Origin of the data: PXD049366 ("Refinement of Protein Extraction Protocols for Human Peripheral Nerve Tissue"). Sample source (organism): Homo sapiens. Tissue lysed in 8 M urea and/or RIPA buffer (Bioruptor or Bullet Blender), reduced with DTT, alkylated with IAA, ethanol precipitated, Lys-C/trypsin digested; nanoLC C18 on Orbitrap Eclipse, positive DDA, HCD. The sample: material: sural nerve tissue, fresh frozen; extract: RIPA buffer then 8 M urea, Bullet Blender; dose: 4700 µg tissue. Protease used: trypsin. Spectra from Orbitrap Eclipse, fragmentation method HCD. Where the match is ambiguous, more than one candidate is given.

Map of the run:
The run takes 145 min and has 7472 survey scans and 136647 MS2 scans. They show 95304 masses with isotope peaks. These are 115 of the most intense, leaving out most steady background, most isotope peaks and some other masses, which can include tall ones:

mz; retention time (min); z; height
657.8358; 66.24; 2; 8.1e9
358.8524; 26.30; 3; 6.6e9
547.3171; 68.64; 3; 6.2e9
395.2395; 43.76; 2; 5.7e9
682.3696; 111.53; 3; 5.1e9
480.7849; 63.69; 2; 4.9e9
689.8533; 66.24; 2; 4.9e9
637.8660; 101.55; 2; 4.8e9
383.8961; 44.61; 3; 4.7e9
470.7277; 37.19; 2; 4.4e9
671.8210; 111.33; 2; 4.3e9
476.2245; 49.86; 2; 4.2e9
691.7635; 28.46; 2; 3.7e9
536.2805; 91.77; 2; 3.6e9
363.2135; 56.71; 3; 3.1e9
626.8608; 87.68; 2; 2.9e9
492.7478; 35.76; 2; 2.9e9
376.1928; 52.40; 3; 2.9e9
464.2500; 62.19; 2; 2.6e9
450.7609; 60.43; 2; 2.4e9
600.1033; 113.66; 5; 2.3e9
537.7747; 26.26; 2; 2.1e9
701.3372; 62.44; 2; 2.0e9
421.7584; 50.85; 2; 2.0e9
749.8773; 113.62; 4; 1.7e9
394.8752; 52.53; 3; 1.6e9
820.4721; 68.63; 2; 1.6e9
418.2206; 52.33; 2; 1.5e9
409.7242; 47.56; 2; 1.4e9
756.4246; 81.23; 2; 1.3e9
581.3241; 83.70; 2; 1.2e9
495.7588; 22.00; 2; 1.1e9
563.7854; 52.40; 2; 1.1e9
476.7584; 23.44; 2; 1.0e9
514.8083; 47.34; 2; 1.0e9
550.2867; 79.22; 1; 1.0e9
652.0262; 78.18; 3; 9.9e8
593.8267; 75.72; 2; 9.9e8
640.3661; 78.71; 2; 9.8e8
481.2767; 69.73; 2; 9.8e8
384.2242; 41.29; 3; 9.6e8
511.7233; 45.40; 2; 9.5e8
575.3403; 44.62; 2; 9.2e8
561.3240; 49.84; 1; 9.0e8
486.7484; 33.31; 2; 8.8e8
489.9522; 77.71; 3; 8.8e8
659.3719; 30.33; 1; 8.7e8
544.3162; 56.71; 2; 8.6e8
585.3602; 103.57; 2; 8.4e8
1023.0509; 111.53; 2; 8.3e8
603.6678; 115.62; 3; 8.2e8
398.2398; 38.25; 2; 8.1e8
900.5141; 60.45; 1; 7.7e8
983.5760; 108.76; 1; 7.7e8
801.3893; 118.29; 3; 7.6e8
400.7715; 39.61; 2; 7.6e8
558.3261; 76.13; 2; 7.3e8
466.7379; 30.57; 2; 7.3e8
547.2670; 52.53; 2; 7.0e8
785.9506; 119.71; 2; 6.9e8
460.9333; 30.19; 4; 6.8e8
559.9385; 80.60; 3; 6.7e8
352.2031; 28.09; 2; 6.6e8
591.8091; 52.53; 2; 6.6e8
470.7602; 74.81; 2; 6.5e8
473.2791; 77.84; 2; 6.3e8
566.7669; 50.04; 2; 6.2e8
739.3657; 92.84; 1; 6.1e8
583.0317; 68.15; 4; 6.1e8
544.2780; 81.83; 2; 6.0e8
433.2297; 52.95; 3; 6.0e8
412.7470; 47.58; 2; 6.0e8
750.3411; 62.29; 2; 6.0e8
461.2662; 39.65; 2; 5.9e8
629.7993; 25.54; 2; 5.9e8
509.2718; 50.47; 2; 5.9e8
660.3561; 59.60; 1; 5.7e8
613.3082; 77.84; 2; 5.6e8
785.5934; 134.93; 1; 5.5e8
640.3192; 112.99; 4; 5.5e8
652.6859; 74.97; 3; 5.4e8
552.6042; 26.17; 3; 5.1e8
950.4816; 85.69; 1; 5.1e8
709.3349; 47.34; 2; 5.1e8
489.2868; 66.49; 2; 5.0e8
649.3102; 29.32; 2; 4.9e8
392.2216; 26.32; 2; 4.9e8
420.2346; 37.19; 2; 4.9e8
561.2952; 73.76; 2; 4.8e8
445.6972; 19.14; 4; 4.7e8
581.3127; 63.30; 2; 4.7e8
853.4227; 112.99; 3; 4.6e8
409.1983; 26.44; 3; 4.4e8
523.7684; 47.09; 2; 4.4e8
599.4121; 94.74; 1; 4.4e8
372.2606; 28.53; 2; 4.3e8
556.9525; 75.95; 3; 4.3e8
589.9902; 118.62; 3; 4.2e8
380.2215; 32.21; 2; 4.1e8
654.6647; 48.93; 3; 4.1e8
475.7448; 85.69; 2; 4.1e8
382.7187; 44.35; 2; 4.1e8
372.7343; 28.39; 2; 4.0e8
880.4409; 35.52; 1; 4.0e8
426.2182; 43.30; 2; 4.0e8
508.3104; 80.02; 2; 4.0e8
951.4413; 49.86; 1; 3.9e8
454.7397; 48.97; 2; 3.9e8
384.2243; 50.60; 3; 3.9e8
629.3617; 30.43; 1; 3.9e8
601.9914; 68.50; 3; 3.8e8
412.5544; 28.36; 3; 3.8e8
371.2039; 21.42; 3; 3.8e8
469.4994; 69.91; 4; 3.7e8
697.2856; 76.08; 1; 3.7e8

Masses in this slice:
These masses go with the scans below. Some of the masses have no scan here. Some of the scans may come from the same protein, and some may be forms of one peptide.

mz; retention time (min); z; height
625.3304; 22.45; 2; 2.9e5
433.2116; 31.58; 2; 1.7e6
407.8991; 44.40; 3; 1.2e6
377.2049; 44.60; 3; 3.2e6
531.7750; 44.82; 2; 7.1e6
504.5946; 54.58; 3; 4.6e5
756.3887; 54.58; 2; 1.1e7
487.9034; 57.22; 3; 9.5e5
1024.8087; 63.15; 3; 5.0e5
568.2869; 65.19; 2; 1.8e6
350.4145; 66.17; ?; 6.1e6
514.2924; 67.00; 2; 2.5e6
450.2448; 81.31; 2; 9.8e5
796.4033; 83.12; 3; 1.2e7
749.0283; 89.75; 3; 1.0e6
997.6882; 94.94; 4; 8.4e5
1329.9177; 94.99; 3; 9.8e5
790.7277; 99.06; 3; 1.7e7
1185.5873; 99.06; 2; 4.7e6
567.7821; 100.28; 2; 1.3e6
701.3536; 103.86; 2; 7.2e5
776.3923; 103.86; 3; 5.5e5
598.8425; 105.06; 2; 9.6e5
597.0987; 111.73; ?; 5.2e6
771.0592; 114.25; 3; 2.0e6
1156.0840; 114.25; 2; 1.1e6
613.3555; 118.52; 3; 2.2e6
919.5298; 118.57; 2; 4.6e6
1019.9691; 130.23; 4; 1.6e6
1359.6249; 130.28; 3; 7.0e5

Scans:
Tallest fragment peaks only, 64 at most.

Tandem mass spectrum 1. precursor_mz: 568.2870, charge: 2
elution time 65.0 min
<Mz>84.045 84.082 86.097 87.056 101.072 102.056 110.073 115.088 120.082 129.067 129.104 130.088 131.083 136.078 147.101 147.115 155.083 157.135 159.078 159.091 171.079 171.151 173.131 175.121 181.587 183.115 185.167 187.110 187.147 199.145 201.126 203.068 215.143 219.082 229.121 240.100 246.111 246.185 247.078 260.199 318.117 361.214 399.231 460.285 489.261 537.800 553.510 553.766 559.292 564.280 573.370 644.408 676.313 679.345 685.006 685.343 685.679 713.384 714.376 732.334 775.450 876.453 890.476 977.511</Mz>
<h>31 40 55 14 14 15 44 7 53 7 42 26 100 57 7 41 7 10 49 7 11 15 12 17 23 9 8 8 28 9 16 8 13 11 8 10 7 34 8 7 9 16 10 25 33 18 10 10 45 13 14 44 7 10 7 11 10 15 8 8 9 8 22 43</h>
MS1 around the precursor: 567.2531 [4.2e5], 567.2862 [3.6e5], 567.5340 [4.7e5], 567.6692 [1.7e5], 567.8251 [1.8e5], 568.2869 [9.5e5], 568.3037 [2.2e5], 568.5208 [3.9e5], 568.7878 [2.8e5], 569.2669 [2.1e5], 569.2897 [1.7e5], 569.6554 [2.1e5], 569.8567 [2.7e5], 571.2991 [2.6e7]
What each peak is: y1 (147.115), y2 (246.185), y3 (361.214), y4 (460.285), y5 (573.370), y6 (644.408), y7 (775.450), y8 (890.476), y9 (977.511), y9 2+ (489.261), b2 (159.078), b3 (246.111), b7 (676.313), y1-H2O (129.104), y1-NH3 (130.088), a2 (131.083), p-H2O 2+ (559.292), internal-SN[Deamidated] (203.068), internal-N[Deamidated]M-CO (219.082), internal-N[Deamidated]M (247.078), internal-N[Deamidated]MA (318.117), internal-AIVD (399.231), imm K-NH3 (84.082), imm L/I (86.097)
Peptide candidates:
* SASN[Deamidated]MAIVDVK (99%)
From: Alpha-2-macroglobulin (A2M, P01023)

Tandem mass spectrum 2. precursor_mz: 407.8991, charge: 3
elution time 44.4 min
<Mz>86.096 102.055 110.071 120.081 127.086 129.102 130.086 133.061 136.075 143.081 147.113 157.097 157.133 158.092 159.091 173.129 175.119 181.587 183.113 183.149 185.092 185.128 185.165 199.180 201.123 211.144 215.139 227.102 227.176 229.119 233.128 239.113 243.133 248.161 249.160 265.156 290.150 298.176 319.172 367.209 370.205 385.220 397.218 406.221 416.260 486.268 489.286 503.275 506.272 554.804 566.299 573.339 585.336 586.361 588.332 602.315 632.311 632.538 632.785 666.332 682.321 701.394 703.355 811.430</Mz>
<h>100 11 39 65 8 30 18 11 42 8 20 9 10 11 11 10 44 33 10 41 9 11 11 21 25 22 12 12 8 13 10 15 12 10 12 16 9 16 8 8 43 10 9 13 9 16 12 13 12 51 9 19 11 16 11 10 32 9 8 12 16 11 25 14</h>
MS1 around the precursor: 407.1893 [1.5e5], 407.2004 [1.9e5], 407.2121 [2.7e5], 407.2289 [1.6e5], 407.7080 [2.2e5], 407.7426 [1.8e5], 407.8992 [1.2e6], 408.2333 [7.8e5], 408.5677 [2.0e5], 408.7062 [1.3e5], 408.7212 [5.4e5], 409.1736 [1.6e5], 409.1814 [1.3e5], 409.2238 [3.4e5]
What each peak is: y1 (147.113), y2 (248.161), y3 (385.220), y4 (486.268), y5 (585.336), y7 (811.430), y7 2+ (406.221), y9 2+ (506.272), y10 2+ (554.804), y10 3+ (370.205), b2 (211.144), y1-H2O (129.102), y1-NH3 (130.086), y3-H2O (367.209), y7-H2O 2+ (397.218), a2 (183.149), internal-PLS (298.176), imm L/I (86.096), imm E (102.055), imm H (110.071)
Peptide candidates:
* IPLSPEVTHTK (99%)
From: Target of Nesh-SH3 (ABI3BP, Q7Z7G0)

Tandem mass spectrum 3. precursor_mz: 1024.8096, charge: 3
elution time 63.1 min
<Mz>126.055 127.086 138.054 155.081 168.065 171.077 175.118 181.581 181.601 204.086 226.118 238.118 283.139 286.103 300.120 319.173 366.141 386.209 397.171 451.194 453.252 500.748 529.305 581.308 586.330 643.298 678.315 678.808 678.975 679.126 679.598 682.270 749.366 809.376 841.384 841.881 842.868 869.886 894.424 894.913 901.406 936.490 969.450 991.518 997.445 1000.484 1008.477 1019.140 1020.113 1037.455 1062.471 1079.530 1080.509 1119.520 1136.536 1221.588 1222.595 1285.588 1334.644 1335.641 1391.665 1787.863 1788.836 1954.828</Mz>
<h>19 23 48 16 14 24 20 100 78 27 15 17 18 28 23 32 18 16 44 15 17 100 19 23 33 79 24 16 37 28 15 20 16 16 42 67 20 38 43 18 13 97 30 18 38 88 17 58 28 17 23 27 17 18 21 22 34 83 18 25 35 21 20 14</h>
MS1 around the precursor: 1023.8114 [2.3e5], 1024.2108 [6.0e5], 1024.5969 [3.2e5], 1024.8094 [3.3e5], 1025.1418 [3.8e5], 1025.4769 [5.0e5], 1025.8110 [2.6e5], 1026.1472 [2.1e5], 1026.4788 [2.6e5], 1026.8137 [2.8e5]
What each peak is: y1 (175.118), y3 (319.173), y5 (529.305), y6 (586.330), y10 (1000.484), y10 2+ (500.748), y13 (1285.588), y13 2+ (643.298), y17 2+ (841.384), y18 2+ (869.886), y21 2+ (997.445), b2 (155.081), b3 (283.139), b5 (453.252), b6 (581.308), b11 (1008.477), b12 (1079.530), b13 (1136.536), b15 (1334.644), b16 (1391.665), b20 (1787.863), y10-CH4SO (936.490), y13-CH4SO (1221.588), y17-CH4SO 2+ (809.376), b8-NH3 (749.366), b13-NH3 (1119.520), a2 (127.086), p-NH3 3+ (1019.140), internal-P[Oxidation]G (171.077), internal-PQ (226.118), internal-P[Oxidation]GD (286.103), internal-P[Oxidation]GE (300.120), internal-PP[Oxidation]GE (397.171), y17 2+ M+1 (841.881), b15 M+1 (1335.641)
Peptide candidates:
* GPQGLQGQQGGAGPTGPP[Oxidation]GEP[Oxidation]GDP[Oxidation]GPM[Oxidation]GPIGSR (25%)
* GPQGLQGQQGGAGPTGPP[Oxidation]GEP[Oxidation]GDP[Oxidation]GP[Oxidation]MGPIGSR (10%)
From: Collagen alpha-2(V) chain (COL5A2, P05997), if the peptide is right

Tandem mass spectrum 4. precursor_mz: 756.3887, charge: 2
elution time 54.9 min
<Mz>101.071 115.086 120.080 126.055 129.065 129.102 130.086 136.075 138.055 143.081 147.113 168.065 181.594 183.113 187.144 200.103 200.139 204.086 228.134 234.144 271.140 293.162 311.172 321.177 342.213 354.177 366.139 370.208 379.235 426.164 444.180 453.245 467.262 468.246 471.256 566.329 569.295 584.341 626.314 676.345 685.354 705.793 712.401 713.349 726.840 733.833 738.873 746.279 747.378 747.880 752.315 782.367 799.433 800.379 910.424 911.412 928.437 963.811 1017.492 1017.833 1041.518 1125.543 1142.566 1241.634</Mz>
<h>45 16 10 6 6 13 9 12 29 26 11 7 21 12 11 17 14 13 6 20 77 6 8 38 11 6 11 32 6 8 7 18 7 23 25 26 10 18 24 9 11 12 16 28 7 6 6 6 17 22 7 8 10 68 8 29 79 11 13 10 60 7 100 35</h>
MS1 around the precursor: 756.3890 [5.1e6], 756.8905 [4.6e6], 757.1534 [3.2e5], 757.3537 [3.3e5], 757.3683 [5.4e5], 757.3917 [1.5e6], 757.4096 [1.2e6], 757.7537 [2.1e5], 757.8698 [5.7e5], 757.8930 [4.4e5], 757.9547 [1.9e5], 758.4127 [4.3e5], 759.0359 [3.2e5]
What each peak is: y1 (147.113), y2 (234.144), y3 (321.177), y4 (468.246), y5 (569.295), y6 (626.314), y7 (713.349), y8 (800.379), y9 (928.437), y10 (1041.518), y11 (1142.566), y12 (1241.634), y13 2+ (685.354), b2 (143.081), b3 (271.140), b4 (370.208), b5 (471.256), b6 (584.341), b7 (712.401), b8 (799.433), y1-H2O (129.102), y1-NH3 (130.086), y8-H2O (782.367), y9-H2O (910.424), y9-NH3 (911.412), y11-NH3 (1125.543), y13-H2O 2+ (676.345), b5-H2O (453.245), b6-H2O (566.329), a2 (115.086), a4 (342.213), p-H2O 2+ (747.378), p-NH3 2+ (747.880), internal-AQ (200.103), internal-QV-CO (200.139), internal-QV (228.134), imm Q (101.071), imm F (120.080)
Peptide candidates:
* AAQVTIQSSGTFSSK (99%)
From: Alpha-2-macroglobulin (A2M, P01023)

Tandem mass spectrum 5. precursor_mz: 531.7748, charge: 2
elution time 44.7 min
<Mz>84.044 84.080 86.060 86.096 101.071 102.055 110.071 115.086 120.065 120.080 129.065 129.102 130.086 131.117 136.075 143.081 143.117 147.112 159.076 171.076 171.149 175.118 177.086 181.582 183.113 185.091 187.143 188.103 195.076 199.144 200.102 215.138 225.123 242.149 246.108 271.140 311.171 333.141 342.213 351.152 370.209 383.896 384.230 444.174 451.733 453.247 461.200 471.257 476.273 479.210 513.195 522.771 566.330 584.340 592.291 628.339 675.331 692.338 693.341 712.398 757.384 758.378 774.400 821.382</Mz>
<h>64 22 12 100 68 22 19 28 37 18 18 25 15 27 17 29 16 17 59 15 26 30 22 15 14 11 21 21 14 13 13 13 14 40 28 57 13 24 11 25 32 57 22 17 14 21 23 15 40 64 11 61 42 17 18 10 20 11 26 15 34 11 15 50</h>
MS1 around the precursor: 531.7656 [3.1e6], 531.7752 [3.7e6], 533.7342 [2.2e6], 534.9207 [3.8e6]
Relative to scan 4, this peptide measures about 449.23 Da lighter. Shared peaks include scan 4's b2, b3, b4, b5, b6 and b7. Moved by the same mass: scan 4's y5 to 120.065 (y1 here), y6 to 177.086 (y2 here), y8 to 351.152 (y4 here), y9 to 479.210 (y5 here), y10 to 592.291 (y6 here).
What each peak is: y1 (120.065), y2 (177.086), y4 (351.152), y5 (479.210), y6 (592.291), y7 (693.341), b2 (143.081), b3 (271.140), b4 (370.209), b5 (471.257), b6 (584.340), b7 (712.398), y1-H2O (102.055), y2-H2O (159.076), y3-H2O (246.108), y4-H2O (333.141), y5-H2O (461.200), y7-H2O (675.331), y8-H2O (774.400), b5-H2O (453.247), b6-H2O (566.330), a2 (115.086), a4 (342.213), p-H2O 2+ (522.771), internal-TI-CO (187.143), internal-AQ (200.102), internal-TI (215.138), internal-IQ (242.149), imm Q-NH3 (84.044), imm L/I (86.096), imm Q (101.071)
Peptide candidates:
* AAQVTIQSSGT (99%)
From: Alpha-2-macroglobulin (A2M, P01023)

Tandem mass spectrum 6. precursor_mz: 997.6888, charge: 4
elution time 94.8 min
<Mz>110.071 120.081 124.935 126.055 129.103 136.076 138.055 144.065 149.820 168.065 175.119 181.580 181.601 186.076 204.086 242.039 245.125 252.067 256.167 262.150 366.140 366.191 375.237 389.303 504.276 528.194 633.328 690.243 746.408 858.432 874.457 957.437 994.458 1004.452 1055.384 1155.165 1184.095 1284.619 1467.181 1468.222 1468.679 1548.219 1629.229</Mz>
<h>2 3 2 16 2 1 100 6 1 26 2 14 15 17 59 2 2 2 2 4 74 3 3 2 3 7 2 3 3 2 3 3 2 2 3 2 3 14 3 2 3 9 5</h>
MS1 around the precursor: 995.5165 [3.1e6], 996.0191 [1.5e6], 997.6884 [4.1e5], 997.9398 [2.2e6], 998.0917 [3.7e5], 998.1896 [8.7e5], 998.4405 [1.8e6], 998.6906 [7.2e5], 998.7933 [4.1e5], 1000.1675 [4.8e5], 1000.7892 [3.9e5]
What each peak is: y1 (175.119), y2 (262.150), y3 (375.237), y4 (504.276), y5 (633.328), y6 (746.408), y7 (874.457), b3 (256.167), b9 (858.432), y2-NH3 (245.125), ox HexNAc fragment (138.055), ox HexNAc fragment (144.065), ox HexNAc-2H2O (168.065), ox HexNAc-H2O (186.076), ox HexNAc (204.086), ox HexHexNAc (366.140), ox Hex2HexNAc (528.194), Y1 2+ (1284.619), Y3 2+ (1467.181), Y4 2+ (1548.219), Y5 2+ (1629.229), imm F (120.081)
Peptide candidates:
* AALAAFNAQNN[Glycan:HexNAc4Hex5]GSNFQLEEISR (90%)
From: Alpha-2-HS-glycoprotein (AHSG, P02765)

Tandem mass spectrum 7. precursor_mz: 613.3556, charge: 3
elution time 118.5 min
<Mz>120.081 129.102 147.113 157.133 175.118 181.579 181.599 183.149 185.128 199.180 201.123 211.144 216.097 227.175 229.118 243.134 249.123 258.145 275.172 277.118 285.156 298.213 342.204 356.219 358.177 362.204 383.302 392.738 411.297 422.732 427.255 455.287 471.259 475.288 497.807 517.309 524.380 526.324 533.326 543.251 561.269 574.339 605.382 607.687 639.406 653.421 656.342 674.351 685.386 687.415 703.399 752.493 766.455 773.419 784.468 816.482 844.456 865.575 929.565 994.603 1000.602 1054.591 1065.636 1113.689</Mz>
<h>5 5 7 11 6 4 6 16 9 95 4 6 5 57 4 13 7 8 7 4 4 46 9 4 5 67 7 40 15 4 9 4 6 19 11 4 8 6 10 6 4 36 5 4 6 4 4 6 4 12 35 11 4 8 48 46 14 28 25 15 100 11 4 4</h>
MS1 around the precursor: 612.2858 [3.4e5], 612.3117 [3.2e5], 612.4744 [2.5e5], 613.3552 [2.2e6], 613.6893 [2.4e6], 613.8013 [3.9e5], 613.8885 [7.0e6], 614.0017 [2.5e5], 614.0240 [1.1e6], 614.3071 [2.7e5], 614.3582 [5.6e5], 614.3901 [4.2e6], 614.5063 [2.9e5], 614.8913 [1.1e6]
What each peak is: y1 (175.118), y5 (517.309), y7 (687.415), y8 (784.468), y8 2+ (392.738), y10 (994.603), y10 2+ (497.807), y11 (1065.636), y11 2+ (533.326), y13 2+ (639.406), b2 (277.118), b5 (561.269), b6 (674.351), b7 (773.419), b8 (844.456), b10 (1054.591), y8-H2O (766.455), b3-H2O (358.177), b5-H2O (543.251), b6-H2O (656.342), a2 (249.123), p-NH3 3+ (607.687), internal-GTG (216.097), internal-VGQ (285.156), imm F (120.081)
Peptide candidates:
* EFVGQLVAPLPLGTGALR (99%)
From: von Willebrand factor A domain-containing protein 1 (VWA1, Q6PCB0)
Apparently also in the isolation window: LIALLEVLSQK (2+), giving y1 (147.113), b2 (227.175), y2 (275.172), b3 (298.213), y3 (362.204), b4 (411.297), y4 (475.288), b5 (524.380), b6 (653.421), y6 (703.399), b7 (752.493), y7 (816.482), b8 (865.575), y8 (929.565), y9 (1000.602), y10 (1113.689)

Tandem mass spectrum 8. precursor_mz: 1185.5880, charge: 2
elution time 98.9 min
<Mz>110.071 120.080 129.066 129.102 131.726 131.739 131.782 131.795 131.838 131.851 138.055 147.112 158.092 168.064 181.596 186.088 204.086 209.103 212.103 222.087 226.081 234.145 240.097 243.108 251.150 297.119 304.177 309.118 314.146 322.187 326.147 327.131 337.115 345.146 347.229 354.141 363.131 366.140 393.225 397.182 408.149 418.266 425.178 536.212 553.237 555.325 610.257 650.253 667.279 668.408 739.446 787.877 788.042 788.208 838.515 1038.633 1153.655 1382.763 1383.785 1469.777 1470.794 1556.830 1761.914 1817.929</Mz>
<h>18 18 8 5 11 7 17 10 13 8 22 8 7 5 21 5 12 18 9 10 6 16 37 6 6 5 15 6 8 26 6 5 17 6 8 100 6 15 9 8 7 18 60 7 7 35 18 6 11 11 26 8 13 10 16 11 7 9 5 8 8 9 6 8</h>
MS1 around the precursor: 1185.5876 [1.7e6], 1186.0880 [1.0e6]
What each peak is: y1 (147.112), y2 (234.145), y3 (347.229), y4 (418.266), y5 (555.325), y6 (668.408), y7 (739.446), y8 (838.515), y10 (1038.633), y11 (1153.655), y13 (1382.763), y15 (1556.830), y18 (1817.929), b2 (240.097), b3 (354.141), b4 (425.178), b5 (553.237), b6 (610.257), b7 (667.279), y1-H2O (129.102), b2-H2O (222.087), b3-NH3 (337.115), b4-NH3 (408.149), b5-NH3 (536.212), b7-NH3 (650.253), a2 (212.103), a3 (326.147), a4 (397.182), internal-NA-CO (158.092), internal-NA (186.088), internal-HA (209.103), internal-QN (243.108), internal-LH (251.150), internal-QNA (314.146), internal-ALH (322.187), internal-ALHA (393.225), imm H (110.071), imm F (120.080)
Peptide candidates:
* [Gln->pyro-Glu]-QQNAQGGFSSTQDTVVALHALSK (99%)
From: Alpha-2-macroglobulin (A2M, P01023)

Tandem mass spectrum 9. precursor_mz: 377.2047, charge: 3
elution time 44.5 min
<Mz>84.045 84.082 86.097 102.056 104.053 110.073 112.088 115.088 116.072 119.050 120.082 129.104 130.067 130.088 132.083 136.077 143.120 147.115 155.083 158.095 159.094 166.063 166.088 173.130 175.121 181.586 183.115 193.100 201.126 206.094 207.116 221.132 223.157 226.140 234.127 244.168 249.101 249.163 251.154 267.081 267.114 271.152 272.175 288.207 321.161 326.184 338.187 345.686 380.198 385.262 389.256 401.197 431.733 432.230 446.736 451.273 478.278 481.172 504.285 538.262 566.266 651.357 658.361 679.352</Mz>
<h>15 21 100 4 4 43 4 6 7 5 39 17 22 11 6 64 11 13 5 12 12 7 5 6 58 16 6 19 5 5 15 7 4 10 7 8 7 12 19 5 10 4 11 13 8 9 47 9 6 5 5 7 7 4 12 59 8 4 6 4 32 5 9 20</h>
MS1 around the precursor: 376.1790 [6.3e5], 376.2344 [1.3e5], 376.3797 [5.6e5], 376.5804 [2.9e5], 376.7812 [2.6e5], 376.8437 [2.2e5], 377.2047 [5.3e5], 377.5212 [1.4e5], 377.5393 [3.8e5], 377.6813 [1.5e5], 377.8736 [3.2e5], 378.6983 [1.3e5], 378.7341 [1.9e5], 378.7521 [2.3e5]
What each peak is: y1 (175.121), y2 (338.187), y3 (451.273), y3 2+ (226.140), b2 (251.154), b3 (380.198), b5 (566.266), b6 (679.352), y1-NH3 (158.095), y2-NH3 (321.161), a2 (223.157), a6 (651.357), internal-HE-H2O (249.101), internal-HE (267.114), imm E-H2O (84.045), imm L/I (86.097), imm E (102.056), imm H (110.073), imm R-NH3 (112.088), imm Y (136.077)
Peptide candidates:
* LHEEGIIYR (90%)
From: Valine--tRNA ligase (VARS1, P26640)

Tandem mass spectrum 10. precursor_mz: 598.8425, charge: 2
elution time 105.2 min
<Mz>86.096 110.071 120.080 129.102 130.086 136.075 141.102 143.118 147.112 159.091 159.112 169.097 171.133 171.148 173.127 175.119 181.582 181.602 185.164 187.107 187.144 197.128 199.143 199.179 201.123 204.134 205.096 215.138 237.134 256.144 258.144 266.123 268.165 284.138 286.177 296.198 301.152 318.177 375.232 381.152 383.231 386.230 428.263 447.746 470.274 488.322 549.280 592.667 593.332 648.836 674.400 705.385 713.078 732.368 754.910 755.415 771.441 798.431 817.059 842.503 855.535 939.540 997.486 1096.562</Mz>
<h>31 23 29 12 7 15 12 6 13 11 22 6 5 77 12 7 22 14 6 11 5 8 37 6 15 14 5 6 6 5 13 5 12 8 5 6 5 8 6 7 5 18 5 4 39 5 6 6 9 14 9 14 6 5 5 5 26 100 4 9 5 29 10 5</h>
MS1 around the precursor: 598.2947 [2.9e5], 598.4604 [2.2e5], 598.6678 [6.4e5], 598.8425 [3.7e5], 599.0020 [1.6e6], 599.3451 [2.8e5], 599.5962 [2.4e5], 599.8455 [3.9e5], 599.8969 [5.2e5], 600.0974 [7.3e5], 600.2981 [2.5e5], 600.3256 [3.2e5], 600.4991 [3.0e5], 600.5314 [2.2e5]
What each peak is: y1 (175.119), y3 (375.232), y4 (488.322), y5 (674.400), y6 (771.441), y6 2+ (386.230), y7 (842.503), y8 (939.540), y8 2+ (470.274), b3 (258.144), internal-GLP (268.165), imm L/I (86.096), imm W (159.091)
Peptide candidates:
* SGLPAPWISLR (99%)
From: IgG receptor FcRn large subunit p51 (FCGRT, P55899)
Apparently also in the isolation window: VVSVLTVVHQDWLNGK (3+), giving y1 (147.112), b2 (199.143), y2 (204.134), b3 (286.177), y3 (318.177), y6 (732.368), y8 (997.486)

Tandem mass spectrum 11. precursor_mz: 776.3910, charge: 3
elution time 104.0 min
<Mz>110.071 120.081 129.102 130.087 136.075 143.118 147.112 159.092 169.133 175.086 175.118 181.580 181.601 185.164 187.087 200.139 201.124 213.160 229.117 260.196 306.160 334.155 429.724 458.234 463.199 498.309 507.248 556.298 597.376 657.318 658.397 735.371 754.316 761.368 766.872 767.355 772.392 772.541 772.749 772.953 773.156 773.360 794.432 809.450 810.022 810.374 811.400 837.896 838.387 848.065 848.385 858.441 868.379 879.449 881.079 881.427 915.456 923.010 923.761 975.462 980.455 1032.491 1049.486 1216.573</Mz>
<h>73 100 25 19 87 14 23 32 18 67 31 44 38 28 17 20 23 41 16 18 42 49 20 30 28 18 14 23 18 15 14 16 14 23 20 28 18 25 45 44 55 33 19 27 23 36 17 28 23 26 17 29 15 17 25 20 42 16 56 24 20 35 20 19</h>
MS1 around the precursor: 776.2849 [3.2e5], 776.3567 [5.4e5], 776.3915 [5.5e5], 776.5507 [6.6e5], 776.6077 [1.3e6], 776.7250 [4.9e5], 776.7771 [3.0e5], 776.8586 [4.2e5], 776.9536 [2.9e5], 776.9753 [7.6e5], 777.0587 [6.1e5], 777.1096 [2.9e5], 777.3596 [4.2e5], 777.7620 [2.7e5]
What each peak is: y1 (147.112), y2 (260.196), y7 (858.441), y7 2+ (429.724), y8 (915.456), y8 2+ (458.234), y10 2+ (556.298), y12 2+ (657.318), b2 (213.160), b4 (498.309), b5 (597.376), b12 (1216.573), y1-H2O (129.102), y1-NH3 (130.087), y20-NH3 2+ (1049.486), a2 (185.164), imm W (159.092)
Peptide candidates:
* VLVWVTDGGSSDPVGPPM[Oxidation]QELK (90%)
From: von Willebrand factor A domain-containing protein 1 (VWA1, Q6PCB0)

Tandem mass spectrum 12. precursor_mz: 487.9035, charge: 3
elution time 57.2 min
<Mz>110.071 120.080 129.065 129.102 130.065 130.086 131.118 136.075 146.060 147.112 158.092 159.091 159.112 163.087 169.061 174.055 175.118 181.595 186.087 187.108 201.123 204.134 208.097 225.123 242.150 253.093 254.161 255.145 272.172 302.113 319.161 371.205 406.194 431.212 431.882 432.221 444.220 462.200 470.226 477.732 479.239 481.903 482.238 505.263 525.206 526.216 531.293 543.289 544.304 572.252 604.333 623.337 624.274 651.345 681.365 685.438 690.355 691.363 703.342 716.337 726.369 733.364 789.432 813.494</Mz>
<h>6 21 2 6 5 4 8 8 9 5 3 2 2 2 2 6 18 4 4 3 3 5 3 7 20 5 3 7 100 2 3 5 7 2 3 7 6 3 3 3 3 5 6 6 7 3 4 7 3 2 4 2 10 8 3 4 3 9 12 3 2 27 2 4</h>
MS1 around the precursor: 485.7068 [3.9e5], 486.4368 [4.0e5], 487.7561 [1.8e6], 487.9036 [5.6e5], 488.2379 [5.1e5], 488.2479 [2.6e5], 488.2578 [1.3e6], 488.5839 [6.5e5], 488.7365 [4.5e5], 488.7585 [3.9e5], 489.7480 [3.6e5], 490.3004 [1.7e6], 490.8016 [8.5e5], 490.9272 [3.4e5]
What each peak is: y1 (147.112), y2 (204.134), y3 (319.161), y4 (406.194), y5 (505.263), y6 (604.333), y7 (691.363), b2 (253.093), b5 (525.206), b6 (624.274), y1-H2O (129.102), y1-NH3 (130.086), y2-NH3 (187.108), p-H2O 3+ (481.903), internal-GQVF (432.221), imm H (110.071), imm F (120.080), p-H2O 3+ M+1 (482.238)
Peptide candidates:
* DHSGQVFSVVSN[Deamidated]GK (99%)
From: Thrombospondin-1 (THBS1, P07996)

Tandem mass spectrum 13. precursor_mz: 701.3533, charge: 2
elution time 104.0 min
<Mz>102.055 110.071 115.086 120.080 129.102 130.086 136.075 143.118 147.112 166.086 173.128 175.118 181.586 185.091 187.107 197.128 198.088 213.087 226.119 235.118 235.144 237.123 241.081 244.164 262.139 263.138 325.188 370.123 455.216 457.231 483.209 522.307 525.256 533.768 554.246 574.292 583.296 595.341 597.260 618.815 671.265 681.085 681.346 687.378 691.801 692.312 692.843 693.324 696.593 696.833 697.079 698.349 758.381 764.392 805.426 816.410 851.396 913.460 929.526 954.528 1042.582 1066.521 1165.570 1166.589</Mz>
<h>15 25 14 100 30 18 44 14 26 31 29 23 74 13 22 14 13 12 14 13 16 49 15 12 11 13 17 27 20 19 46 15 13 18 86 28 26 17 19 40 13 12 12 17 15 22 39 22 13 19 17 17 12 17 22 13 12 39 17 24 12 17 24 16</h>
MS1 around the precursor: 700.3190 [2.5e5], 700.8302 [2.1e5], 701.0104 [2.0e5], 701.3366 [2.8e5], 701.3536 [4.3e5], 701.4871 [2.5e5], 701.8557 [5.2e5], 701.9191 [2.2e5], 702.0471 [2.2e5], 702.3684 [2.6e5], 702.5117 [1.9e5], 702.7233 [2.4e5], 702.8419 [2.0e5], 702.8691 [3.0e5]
What each peak is: y1 (166.086), y2 (237.123), b3 (325.188), b8 (764.392), b11 (1066.521), b12 (1165.570), y8-H2O (816.410), p-NH3 2+ (692.843), imm E (102.055), imm F (120.080)
Peptide candidates:
* NPLGEGPVSNTVAF (75%)
From: Target of Nesh-SH3 (ABI3BP, Q7Z7G0), if the peptide is right

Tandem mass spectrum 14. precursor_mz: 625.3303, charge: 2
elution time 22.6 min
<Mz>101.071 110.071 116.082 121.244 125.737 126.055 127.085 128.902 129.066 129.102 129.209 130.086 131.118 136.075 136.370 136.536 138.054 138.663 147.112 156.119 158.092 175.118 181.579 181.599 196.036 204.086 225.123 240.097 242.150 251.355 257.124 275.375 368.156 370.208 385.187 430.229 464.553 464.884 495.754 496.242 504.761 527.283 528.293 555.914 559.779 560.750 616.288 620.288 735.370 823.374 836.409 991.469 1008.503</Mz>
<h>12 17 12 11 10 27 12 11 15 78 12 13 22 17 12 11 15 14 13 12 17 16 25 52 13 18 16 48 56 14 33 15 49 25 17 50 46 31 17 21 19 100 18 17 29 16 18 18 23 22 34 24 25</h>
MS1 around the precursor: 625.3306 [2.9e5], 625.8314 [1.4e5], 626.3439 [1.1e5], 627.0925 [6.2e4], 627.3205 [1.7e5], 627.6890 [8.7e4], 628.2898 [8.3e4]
What each peak is: y1 (147.112), y4 (430.229), y5 (527.283), y9 (1008.503), y9 2+ (504.761), b2 (242.150), b3 (370.208), y1-H2O (129.102), y1-NH3 (130.086), y7-NH3 (735.370), y9-NH3 (991.469), y9-H2O 2+ (495.754), y9-NH3 2+ (496.242), y10-H2O 2+ (559.779), b2-NH3 (225.123), imm Q (101.071)
Peptide candidates:
* IQQQQPPPGEK (75%)
From: Valine--tRNA ligase (VARS1, P26640), if the peptide is right

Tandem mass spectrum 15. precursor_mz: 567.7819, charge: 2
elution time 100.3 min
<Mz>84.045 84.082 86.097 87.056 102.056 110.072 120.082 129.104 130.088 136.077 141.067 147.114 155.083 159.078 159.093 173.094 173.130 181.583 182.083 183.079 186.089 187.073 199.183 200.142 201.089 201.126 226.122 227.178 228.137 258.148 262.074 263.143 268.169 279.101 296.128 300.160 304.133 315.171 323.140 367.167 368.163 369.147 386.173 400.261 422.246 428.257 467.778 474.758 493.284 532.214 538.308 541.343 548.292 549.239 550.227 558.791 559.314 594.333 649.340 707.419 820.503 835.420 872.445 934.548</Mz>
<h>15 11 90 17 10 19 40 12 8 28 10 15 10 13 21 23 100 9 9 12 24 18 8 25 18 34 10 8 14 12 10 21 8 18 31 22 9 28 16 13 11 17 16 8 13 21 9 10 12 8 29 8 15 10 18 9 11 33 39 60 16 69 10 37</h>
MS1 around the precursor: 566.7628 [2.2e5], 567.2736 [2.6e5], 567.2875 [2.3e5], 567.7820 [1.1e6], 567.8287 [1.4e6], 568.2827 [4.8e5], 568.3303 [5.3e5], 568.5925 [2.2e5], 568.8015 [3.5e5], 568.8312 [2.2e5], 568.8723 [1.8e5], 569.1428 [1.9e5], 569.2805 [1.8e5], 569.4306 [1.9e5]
What each peak is: y2 (263.143), y4 (548.292), y5 (649.340), y6 (835.420), y7 2+ (474.758), b2 (187.073), b3 (300.160), b7 (872.445), a2 (159.078), p-H2O 2+ (558.791), imm E-H2O (84.045), imm L/I (86.097), imm E (102.056), imm F (120.082), imm W (159.093)
Peptide candidates:
* DAIWTERPF (99%)
From: Target of Nesh-SH3 (ABI3BP, Q7Z7G0)

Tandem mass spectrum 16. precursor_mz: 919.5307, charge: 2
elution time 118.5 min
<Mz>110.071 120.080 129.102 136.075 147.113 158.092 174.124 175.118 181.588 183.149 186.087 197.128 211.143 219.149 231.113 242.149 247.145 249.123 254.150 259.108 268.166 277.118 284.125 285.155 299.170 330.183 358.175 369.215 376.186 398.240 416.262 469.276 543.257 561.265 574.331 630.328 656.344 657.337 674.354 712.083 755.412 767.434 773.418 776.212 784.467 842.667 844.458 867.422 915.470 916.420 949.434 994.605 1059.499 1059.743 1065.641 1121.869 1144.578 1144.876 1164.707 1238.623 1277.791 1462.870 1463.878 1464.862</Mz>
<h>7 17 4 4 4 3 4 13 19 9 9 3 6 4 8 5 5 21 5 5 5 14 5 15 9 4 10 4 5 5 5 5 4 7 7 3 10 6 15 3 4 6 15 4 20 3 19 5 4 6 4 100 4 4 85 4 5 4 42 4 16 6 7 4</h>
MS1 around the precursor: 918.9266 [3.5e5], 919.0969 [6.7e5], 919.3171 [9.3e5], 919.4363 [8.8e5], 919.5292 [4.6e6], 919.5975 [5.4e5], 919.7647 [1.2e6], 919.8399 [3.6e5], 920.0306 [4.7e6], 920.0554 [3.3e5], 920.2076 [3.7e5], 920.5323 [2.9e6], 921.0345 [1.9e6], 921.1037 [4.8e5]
The same neutral mass as scan 7, in a different charge state and at about the same time. Recurring here: scan 7's b5, b6, b7, b8, y1, y8, y10 and y11.
What each peak is: y1 (175.118), y4 (416.262), y6 (574.331), y8 (784.467), y10 (994.605), y11 (1065.641), y12 (1164.707), y13 (1277.791), y15 (1462.870), b2 (277.118), b3 (376.186), b5 (561.265), b6 (674.354), b7 (773.418), b8 (844.458), y1-NH3 (158.092), y8-NH3 (767.434), b2-H2O (259.108), b3-H2O (358.175), b5-H2O (543.257), b6-H2O (656.344), b7-H2O (755.412), a2 (249.123), internal-PL-CO (183.149), internal-GQ (186.087), internal-PL (211.143), internal-FV-CO (219.149), internal-QL (242.149), internal-FV (247.145), internal-VAP (268.166), internal-VGQ (285.155), internal-GQL (299.170), internal-PLGT (369.215), internal-VGQL (398.240), imm F (120.080), y15 M+1 (1463.878)
Peptide candidates:
* EFVGQLVAPLPLGTGALR (99%)
From: von Willebrand factor A domain-containing protein 1 (VWA1, Q6PCB0)

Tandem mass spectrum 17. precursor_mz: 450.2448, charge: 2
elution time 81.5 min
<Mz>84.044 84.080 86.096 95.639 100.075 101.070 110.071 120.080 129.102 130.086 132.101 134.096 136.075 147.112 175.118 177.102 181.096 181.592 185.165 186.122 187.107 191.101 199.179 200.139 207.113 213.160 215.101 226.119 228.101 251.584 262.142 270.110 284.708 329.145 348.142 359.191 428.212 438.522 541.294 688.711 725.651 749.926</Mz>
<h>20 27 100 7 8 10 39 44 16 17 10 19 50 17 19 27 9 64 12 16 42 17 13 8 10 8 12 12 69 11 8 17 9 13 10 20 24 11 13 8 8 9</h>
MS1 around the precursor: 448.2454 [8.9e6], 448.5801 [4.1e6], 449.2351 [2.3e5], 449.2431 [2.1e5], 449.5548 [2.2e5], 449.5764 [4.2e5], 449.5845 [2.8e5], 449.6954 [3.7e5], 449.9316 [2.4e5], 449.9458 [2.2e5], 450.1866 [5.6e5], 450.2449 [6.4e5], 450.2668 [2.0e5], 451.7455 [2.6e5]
What each peak is: y2 (191.101), y3 (262.142), y4 (359.191), b2 (215.101), b3 (329.145), b4 (428.212), b5 (541.294), a2 (187.107), imm L/I (86.096)
Peptide candidates:
* DVNVIPATA (99%)
From: IgG receptor FcRn large subunit p51 (FCGRT, P55899)

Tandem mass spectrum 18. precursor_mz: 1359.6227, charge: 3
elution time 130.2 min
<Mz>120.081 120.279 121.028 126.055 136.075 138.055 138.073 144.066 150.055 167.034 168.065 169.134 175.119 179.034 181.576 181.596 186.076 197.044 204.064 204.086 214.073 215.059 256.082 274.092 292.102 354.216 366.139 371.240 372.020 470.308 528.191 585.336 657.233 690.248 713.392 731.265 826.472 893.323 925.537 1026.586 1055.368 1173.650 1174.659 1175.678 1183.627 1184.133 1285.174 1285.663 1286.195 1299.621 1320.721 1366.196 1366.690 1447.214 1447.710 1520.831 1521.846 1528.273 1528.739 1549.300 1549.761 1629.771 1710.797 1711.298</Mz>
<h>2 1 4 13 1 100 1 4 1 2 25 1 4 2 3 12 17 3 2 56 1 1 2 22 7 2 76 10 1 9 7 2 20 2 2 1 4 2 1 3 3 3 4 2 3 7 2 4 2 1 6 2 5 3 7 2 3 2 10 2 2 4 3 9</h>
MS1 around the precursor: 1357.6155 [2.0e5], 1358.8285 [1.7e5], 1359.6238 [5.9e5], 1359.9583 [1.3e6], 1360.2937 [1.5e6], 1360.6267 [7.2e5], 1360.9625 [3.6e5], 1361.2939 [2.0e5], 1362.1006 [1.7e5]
What each peak is: y1 (175.119), y3 (371.240), y4 (470.308), y5 (585.336), y6 (713.392), y7 (826.472), y8 (925.537), y9 (1026.586), y10 (1173.650), y11 (1320.721), y13 (1520.831), y3-NH3 (354.216), ox HexNAc fragment (138.055), ox HexNAc fragment (144.066), ox HexNAc-2H2O (168.065), ox HexNAc-H2O (186.076), ox HexNAc (204.086), ox NeuAc-H2O (274.092), ox NeuAc (292.102), ox HexHexNAc (366.139), ox Hex2HexNAc (528.191), ox HexHexNAcNeuAc (657.233), Y1 2+ (1183.627), Y2 2+ (1285.174), Y3 2+ (1366.196), Y4 2+ (1447.214), imm F (120.081), y10 M+1 (1174.659), Y1 2+ M+1 (1184.133), Y3 2+ M+1 (1366.690), Y4 2+ M+1 (1447.710), y13 M+1 (1521.846)
Peptide candidates:
* VSN[Glycan:HexNAc4Hex5NeuAc1]QTLSLFFTVLQDVPVR (90%)
From: Alpha-2-macroglobulin (A2M, P01023)

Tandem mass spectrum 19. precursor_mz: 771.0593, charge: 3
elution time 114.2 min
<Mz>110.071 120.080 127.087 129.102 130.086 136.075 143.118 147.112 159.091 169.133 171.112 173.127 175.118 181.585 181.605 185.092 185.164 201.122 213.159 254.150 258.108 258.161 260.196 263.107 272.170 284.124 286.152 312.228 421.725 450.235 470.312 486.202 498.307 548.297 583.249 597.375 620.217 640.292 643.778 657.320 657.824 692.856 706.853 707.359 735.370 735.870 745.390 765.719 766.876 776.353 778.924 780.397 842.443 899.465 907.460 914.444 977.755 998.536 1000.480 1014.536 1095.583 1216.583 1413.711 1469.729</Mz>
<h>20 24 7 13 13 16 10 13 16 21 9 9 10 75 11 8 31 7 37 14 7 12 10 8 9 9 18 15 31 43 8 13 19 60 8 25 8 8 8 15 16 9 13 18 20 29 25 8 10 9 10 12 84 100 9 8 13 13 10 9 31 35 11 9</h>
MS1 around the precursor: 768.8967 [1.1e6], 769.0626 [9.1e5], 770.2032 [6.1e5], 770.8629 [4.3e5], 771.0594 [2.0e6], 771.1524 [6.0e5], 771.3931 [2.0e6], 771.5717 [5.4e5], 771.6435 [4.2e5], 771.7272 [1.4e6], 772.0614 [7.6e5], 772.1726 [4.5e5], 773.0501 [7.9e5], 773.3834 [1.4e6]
Against scan 11, this peptide measures about 16.00 Da lighter. Recurring here: that scan's b2, b4, b5, b12, y1 and y2. Moved by the same mass, divided by the ion's charge: scan 11's y7 to 842.443, y7 2+ to 421.725, y8 to 899.465, y8 2+ to 450.235, y10 2+ to 548.297.
What each peak is: y1 (147.112), y2 (260.196), y6 (745.390), y7 (842.443), y7 2+ (421.725), y8 (899.465), y8 2+ (450.235), y9 (998.536), y10 (1095.583), y10 2+ (548.297), y19 2+ (1000.480), b2 (213.159), b3 (312.228), b4 (498.307), b5 (597.375), b12 (1216.583), b15 (1469.729), y1-H2O (129.102), y1-NH3 (130.086), a2 (185.164), a4 (470.312), internal-VT-CO (173.127), internal-VT (201.122), internal-PVG (254.150), internal-QE (258.108), internal-VW-CO (258.161), internal-VW (286.152), internal-PMQE (486.202), imm W (159.091)
Peptide candidates:
* VLVWVTDGGSSDPVGPPMQELK (99%)
From: von Willebrand factor A domain-containing protein 1 (VWA1, Q6PCB0)

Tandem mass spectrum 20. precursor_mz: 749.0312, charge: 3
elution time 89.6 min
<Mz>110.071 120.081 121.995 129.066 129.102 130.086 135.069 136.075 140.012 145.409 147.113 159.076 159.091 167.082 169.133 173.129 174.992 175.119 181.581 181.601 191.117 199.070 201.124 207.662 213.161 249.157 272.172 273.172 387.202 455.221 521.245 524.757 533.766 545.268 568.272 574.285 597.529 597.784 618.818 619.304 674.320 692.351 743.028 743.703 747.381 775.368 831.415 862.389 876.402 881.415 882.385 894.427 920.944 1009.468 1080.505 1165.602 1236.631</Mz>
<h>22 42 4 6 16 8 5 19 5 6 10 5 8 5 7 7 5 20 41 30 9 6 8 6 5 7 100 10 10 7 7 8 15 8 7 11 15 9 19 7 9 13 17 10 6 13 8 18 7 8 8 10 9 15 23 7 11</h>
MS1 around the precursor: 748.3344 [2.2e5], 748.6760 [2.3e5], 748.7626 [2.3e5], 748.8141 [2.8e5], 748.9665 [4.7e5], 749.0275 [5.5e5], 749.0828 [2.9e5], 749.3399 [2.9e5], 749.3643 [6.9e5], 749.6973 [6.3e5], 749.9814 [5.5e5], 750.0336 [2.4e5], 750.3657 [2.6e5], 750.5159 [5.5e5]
What each peak is: y1 (175.119), y2 (272.172), y3 (387.202), y5 (545.268), y6 (674.320), y7 (775.368), y8 (862.389), y9 (1009.468), y10 (1080.505), b6 (568.272), b12 (1165.602), b13 (1236.631), b8-NH3 (747.381), p-H2O 3+ (743.028), internal-SA (159.076), internal-TV-CO (173.129), internal-TV (201.124), imm F (120.081)
Peptide candidates:
* NPLGEGPVSNTVAFSTESADPR (90%)
From: Target of Nesh-SH3 (ABI3BP, Q7Z7G0)

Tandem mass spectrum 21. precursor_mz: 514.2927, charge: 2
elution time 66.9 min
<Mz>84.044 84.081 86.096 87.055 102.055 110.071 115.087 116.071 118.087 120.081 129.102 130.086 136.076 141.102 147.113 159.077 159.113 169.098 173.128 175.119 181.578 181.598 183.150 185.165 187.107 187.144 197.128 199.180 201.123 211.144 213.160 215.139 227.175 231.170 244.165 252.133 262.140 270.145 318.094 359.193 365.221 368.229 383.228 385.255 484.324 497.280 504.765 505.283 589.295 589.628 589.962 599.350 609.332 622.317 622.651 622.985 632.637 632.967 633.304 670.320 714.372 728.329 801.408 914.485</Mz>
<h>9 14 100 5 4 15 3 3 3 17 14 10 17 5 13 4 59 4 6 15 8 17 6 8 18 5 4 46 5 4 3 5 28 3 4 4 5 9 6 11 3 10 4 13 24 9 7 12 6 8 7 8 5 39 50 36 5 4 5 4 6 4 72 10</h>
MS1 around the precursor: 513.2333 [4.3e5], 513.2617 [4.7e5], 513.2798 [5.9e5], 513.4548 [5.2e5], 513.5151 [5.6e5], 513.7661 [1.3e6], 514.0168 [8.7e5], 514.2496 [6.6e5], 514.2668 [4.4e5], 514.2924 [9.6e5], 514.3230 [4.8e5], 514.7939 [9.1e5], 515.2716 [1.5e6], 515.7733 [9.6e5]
What each peak is: y1 (175.119), y3 (385.255), y4 (484.324), y5 (599.350), y6 (714.372), y7 (801.408), y8 (914.485), b2 (227.175), y3-NH3 (368.229), a2 (199.180), p-H2O 2+ (505.283), internal-SDD (318.094), imm L/I (86.096)
Peptide candidates:
* ILSDDVPIR (99%)
From: UV excision repair protein RAD23 homolog A (RAD23A, P54725)

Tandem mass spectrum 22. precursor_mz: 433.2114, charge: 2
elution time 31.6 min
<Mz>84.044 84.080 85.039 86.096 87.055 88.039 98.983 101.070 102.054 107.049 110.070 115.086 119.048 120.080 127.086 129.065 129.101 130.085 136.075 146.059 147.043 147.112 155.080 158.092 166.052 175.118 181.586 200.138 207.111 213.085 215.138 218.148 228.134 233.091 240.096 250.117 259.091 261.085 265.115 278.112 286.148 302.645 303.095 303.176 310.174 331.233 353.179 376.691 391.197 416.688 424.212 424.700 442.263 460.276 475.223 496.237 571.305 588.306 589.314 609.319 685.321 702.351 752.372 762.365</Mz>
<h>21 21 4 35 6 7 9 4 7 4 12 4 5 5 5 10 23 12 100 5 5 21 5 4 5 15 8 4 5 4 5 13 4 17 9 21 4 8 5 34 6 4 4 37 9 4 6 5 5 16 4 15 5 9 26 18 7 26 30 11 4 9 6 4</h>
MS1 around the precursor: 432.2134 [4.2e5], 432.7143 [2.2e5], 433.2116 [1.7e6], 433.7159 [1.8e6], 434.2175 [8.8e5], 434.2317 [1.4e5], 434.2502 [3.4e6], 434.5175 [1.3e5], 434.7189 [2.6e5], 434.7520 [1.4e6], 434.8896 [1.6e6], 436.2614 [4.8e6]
What each peak is: y1 (175.118), y2 (303.176), y4 (475.223), y5 (588.306), y6 (702.351), b2 (278.112), b3 (391.197), y1-NH3 (158.092), y2-NH3 (286.148), y6-NH3 (685.321), b2-NH3 (261.085), a2 (250.117), p-NH3 2+ (424.700), internal-NI-CO (200.138), internal-NI (228.134), imm Q-NH3 (84.044), imm L/I (86.096), imm N (87.055), imm D (88.039), imm Q (101.070), imm Y (136.075)
Peptide candidates:
* YNIGDQR (98%)
From: Target of Nesh-SH3 (ABI3BP, Q7Z7G0)

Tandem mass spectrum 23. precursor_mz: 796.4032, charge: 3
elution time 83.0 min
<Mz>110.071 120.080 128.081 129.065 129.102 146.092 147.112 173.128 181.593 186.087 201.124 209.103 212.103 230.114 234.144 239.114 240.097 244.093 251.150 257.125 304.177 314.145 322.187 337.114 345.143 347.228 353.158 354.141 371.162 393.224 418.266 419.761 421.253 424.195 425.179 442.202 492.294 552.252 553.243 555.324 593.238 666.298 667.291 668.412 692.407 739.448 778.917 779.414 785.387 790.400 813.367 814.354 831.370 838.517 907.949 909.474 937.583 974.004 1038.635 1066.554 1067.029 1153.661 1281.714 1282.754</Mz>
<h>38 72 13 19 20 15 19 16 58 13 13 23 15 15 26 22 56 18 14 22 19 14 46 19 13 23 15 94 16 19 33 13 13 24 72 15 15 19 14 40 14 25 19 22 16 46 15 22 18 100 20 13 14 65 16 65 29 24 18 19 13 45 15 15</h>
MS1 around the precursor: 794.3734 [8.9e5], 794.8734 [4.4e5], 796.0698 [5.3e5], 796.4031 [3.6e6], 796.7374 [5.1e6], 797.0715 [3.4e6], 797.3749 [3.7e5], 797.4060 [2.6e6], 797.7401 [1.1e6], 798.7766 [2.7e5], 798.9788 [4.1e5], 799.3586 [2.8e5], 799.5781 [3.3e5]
Compared with scan 8, the neutral mass is about 17.03 Da heavier. Shared peaks include that scan's y3, y4, y5, y6, y7, y8, y10 and y11. Moved by the same mass: scan 8's b2 to 257.125, b3 to 371.162, b4 to 442.202.
What each peak is: y1 (147.112), y2 (234.144), y3 (347.228), y4 (418.266), y5 (555.324), y6 (668.412), y7 (739.448), y8 (838.517), y8 2+ (419.761), y9 (937.583), y10 (1038.635), y11 (1153.661), y12 (1281.714), y15 2+ (778.917), y18 2+ (909.474), b2 (257.125), b3 (371.162), b4 (442.202), b8 (831.370), y1-H2O (129.102), y4-NH3 2+ (201.124), b2-H2O (239.114), b2-NH3 (240.097), b3-H2O (353.158), b3-NH3 (354.141), b4-H2O (424.195), b4-NH3 (425.179), b5-H2O (552.252), b5-NH3 (553.243), b7-H2O (666.298), b8-H2O (813.367), b8-NH3 (814.354), p-H2O 3+ (790.400), internal-NA (186.087), internal-HA (209.103), internal-TQ-H2O (212.103), internal-TQ (230.114), internal-QD (244.093), internal-LH (251.150), internal-QNA (314.145), internal-ALH (322.187), internal-TQD (345.143), internal-ALHA (393.224), internal-VALH (421.253), imm H (110.071), imm F (120.080), y15 2+ M+1 (779.414)
Peptide candidates:
* QQNAQGGFSSTQDTVVALHALSK (99%)
From: Alpha-2-macroglobulin (A2M, P01023)

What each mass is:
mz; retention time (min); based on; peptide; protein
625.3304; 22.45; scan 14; IQQQQPPPGEK (uncertain); VARS1, if the peptide is right
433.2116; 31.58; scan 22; YNIGDQR; ABI3BP
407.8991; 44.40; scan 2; IPLSPEVTHTK; ABI3BP
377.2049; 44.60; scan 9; LHEEGIIYR; VARS1
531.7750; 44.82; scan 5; AAQVTIQSSGT; A2M
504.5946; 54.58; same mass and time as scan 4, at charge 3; AAQVTIQSSGTFSSK; A2M
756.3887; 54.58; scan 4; AAQVTIQSSGTFSSK; A2M
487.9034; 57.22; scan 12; DHSGQVFSVVSN[Deamidated]GK; THBS1
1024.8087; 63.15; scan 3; GPQGLQGQQGGAGPTGPP[Oxidation]GEP[Oxidation]GDP[Oxidation]GPM[Oxidation]GPIGSR (only a guess); COL5A2, if the peptide is right
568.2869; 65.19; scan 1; SASN[Deamidated]MAIVDVK; A2M
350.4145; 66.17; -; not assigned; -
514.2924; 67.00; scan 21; ILSDDVPIR; RAD23A
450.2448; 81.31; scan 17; DVNVIPATA; FCGRT
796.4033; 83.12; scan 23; QQNAQGGFSSTQDTVVALHALSK; A2M
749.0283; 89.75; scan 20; NPLGEGPVSNTVAFSTESADPR; ABI3BP
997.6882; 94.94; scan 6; AALAAFNAQNN[Glycan:HexNAc4Hex5]GSNFQLEEISR; AHSG
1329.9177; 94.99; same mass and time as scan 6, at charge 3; AALAAFNAQNN[Glycan:HexNAc4Hex5]GSNFQLEEISR; AHSG
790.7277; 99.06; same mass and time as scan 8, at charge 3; [Gln->pyro-Glu]-QQNAQGGFSSTQDTVVALHALSK; A2M
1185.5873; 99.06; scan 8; [Gln->pyro-Glu]-QQNAQGGFSSTQDTVVALHALSK; A2M
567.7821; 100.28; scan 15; DAIWTERPF; ABI3BP
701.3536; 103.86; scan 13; NPLGEGPVSNTVAF (uncertain); ABI3BP, if the peptide is right
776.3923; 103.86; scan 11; VLVWVTDGGSSDPVGPPM[Oxidation]QELK; VWA1
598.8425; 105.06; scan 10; SGLPAPWISLR; FCGRT
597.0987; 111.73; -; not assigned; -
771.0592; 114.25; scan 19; VLVWVTDGGSSDPVGPPMQELK; VWA1
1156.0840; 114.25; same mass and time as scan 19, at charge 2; VLVWVTDGGSSDPVGPPMQELK; VWA1
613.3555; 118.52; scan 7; EFVGQLVAPLPLGTGALR; VWA1
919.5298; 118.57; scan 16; EFVGQLVAPLPLGTGALR; VWA1
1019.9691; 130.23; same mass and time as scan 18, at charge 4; VSN[Glycan:HexNAc4Hex5NeuAc1]QTLSLFFTVLQDVPVR; A2M
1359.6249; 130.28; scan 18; VSN[Glycan:HexNAc4Hex5NeuAc1]QTLSLFFTVLQDVPVR; A2M

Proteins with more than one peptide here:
- Scans 1, 4, 5, 8, 18 and 23: 5 peptides of Alpha-2-macroglobulin (A2M, P01023). These scans cover residues 1241-1263, 1275-1289, 1374-1384 and 1422-1440 of its 1474 residues.
- Scans 2, 15, 20 and 22: 4 peptides of Target of Nesh-SH3 (ABI3BP, Q7Z7G0). These scans cover residues 514-524, 908-929, 939-947 and 993-999 of its 1068 residues. Scan 13 may belong here too.
- Scans 7, 11, 16 and 19: 2 peptides of von Willebrand factor A domain-containing protein 1 (VWA1, Q6PCB0). These scans cover residues 55-72 and 138-159 of its 445 residues.
- Scans 10 and 17: 2 peptides of IgG receptor FcRn large subunit p51 (FCGRT, P55899). These scans cover residues 326-336 and 357-365 of its 365 residues.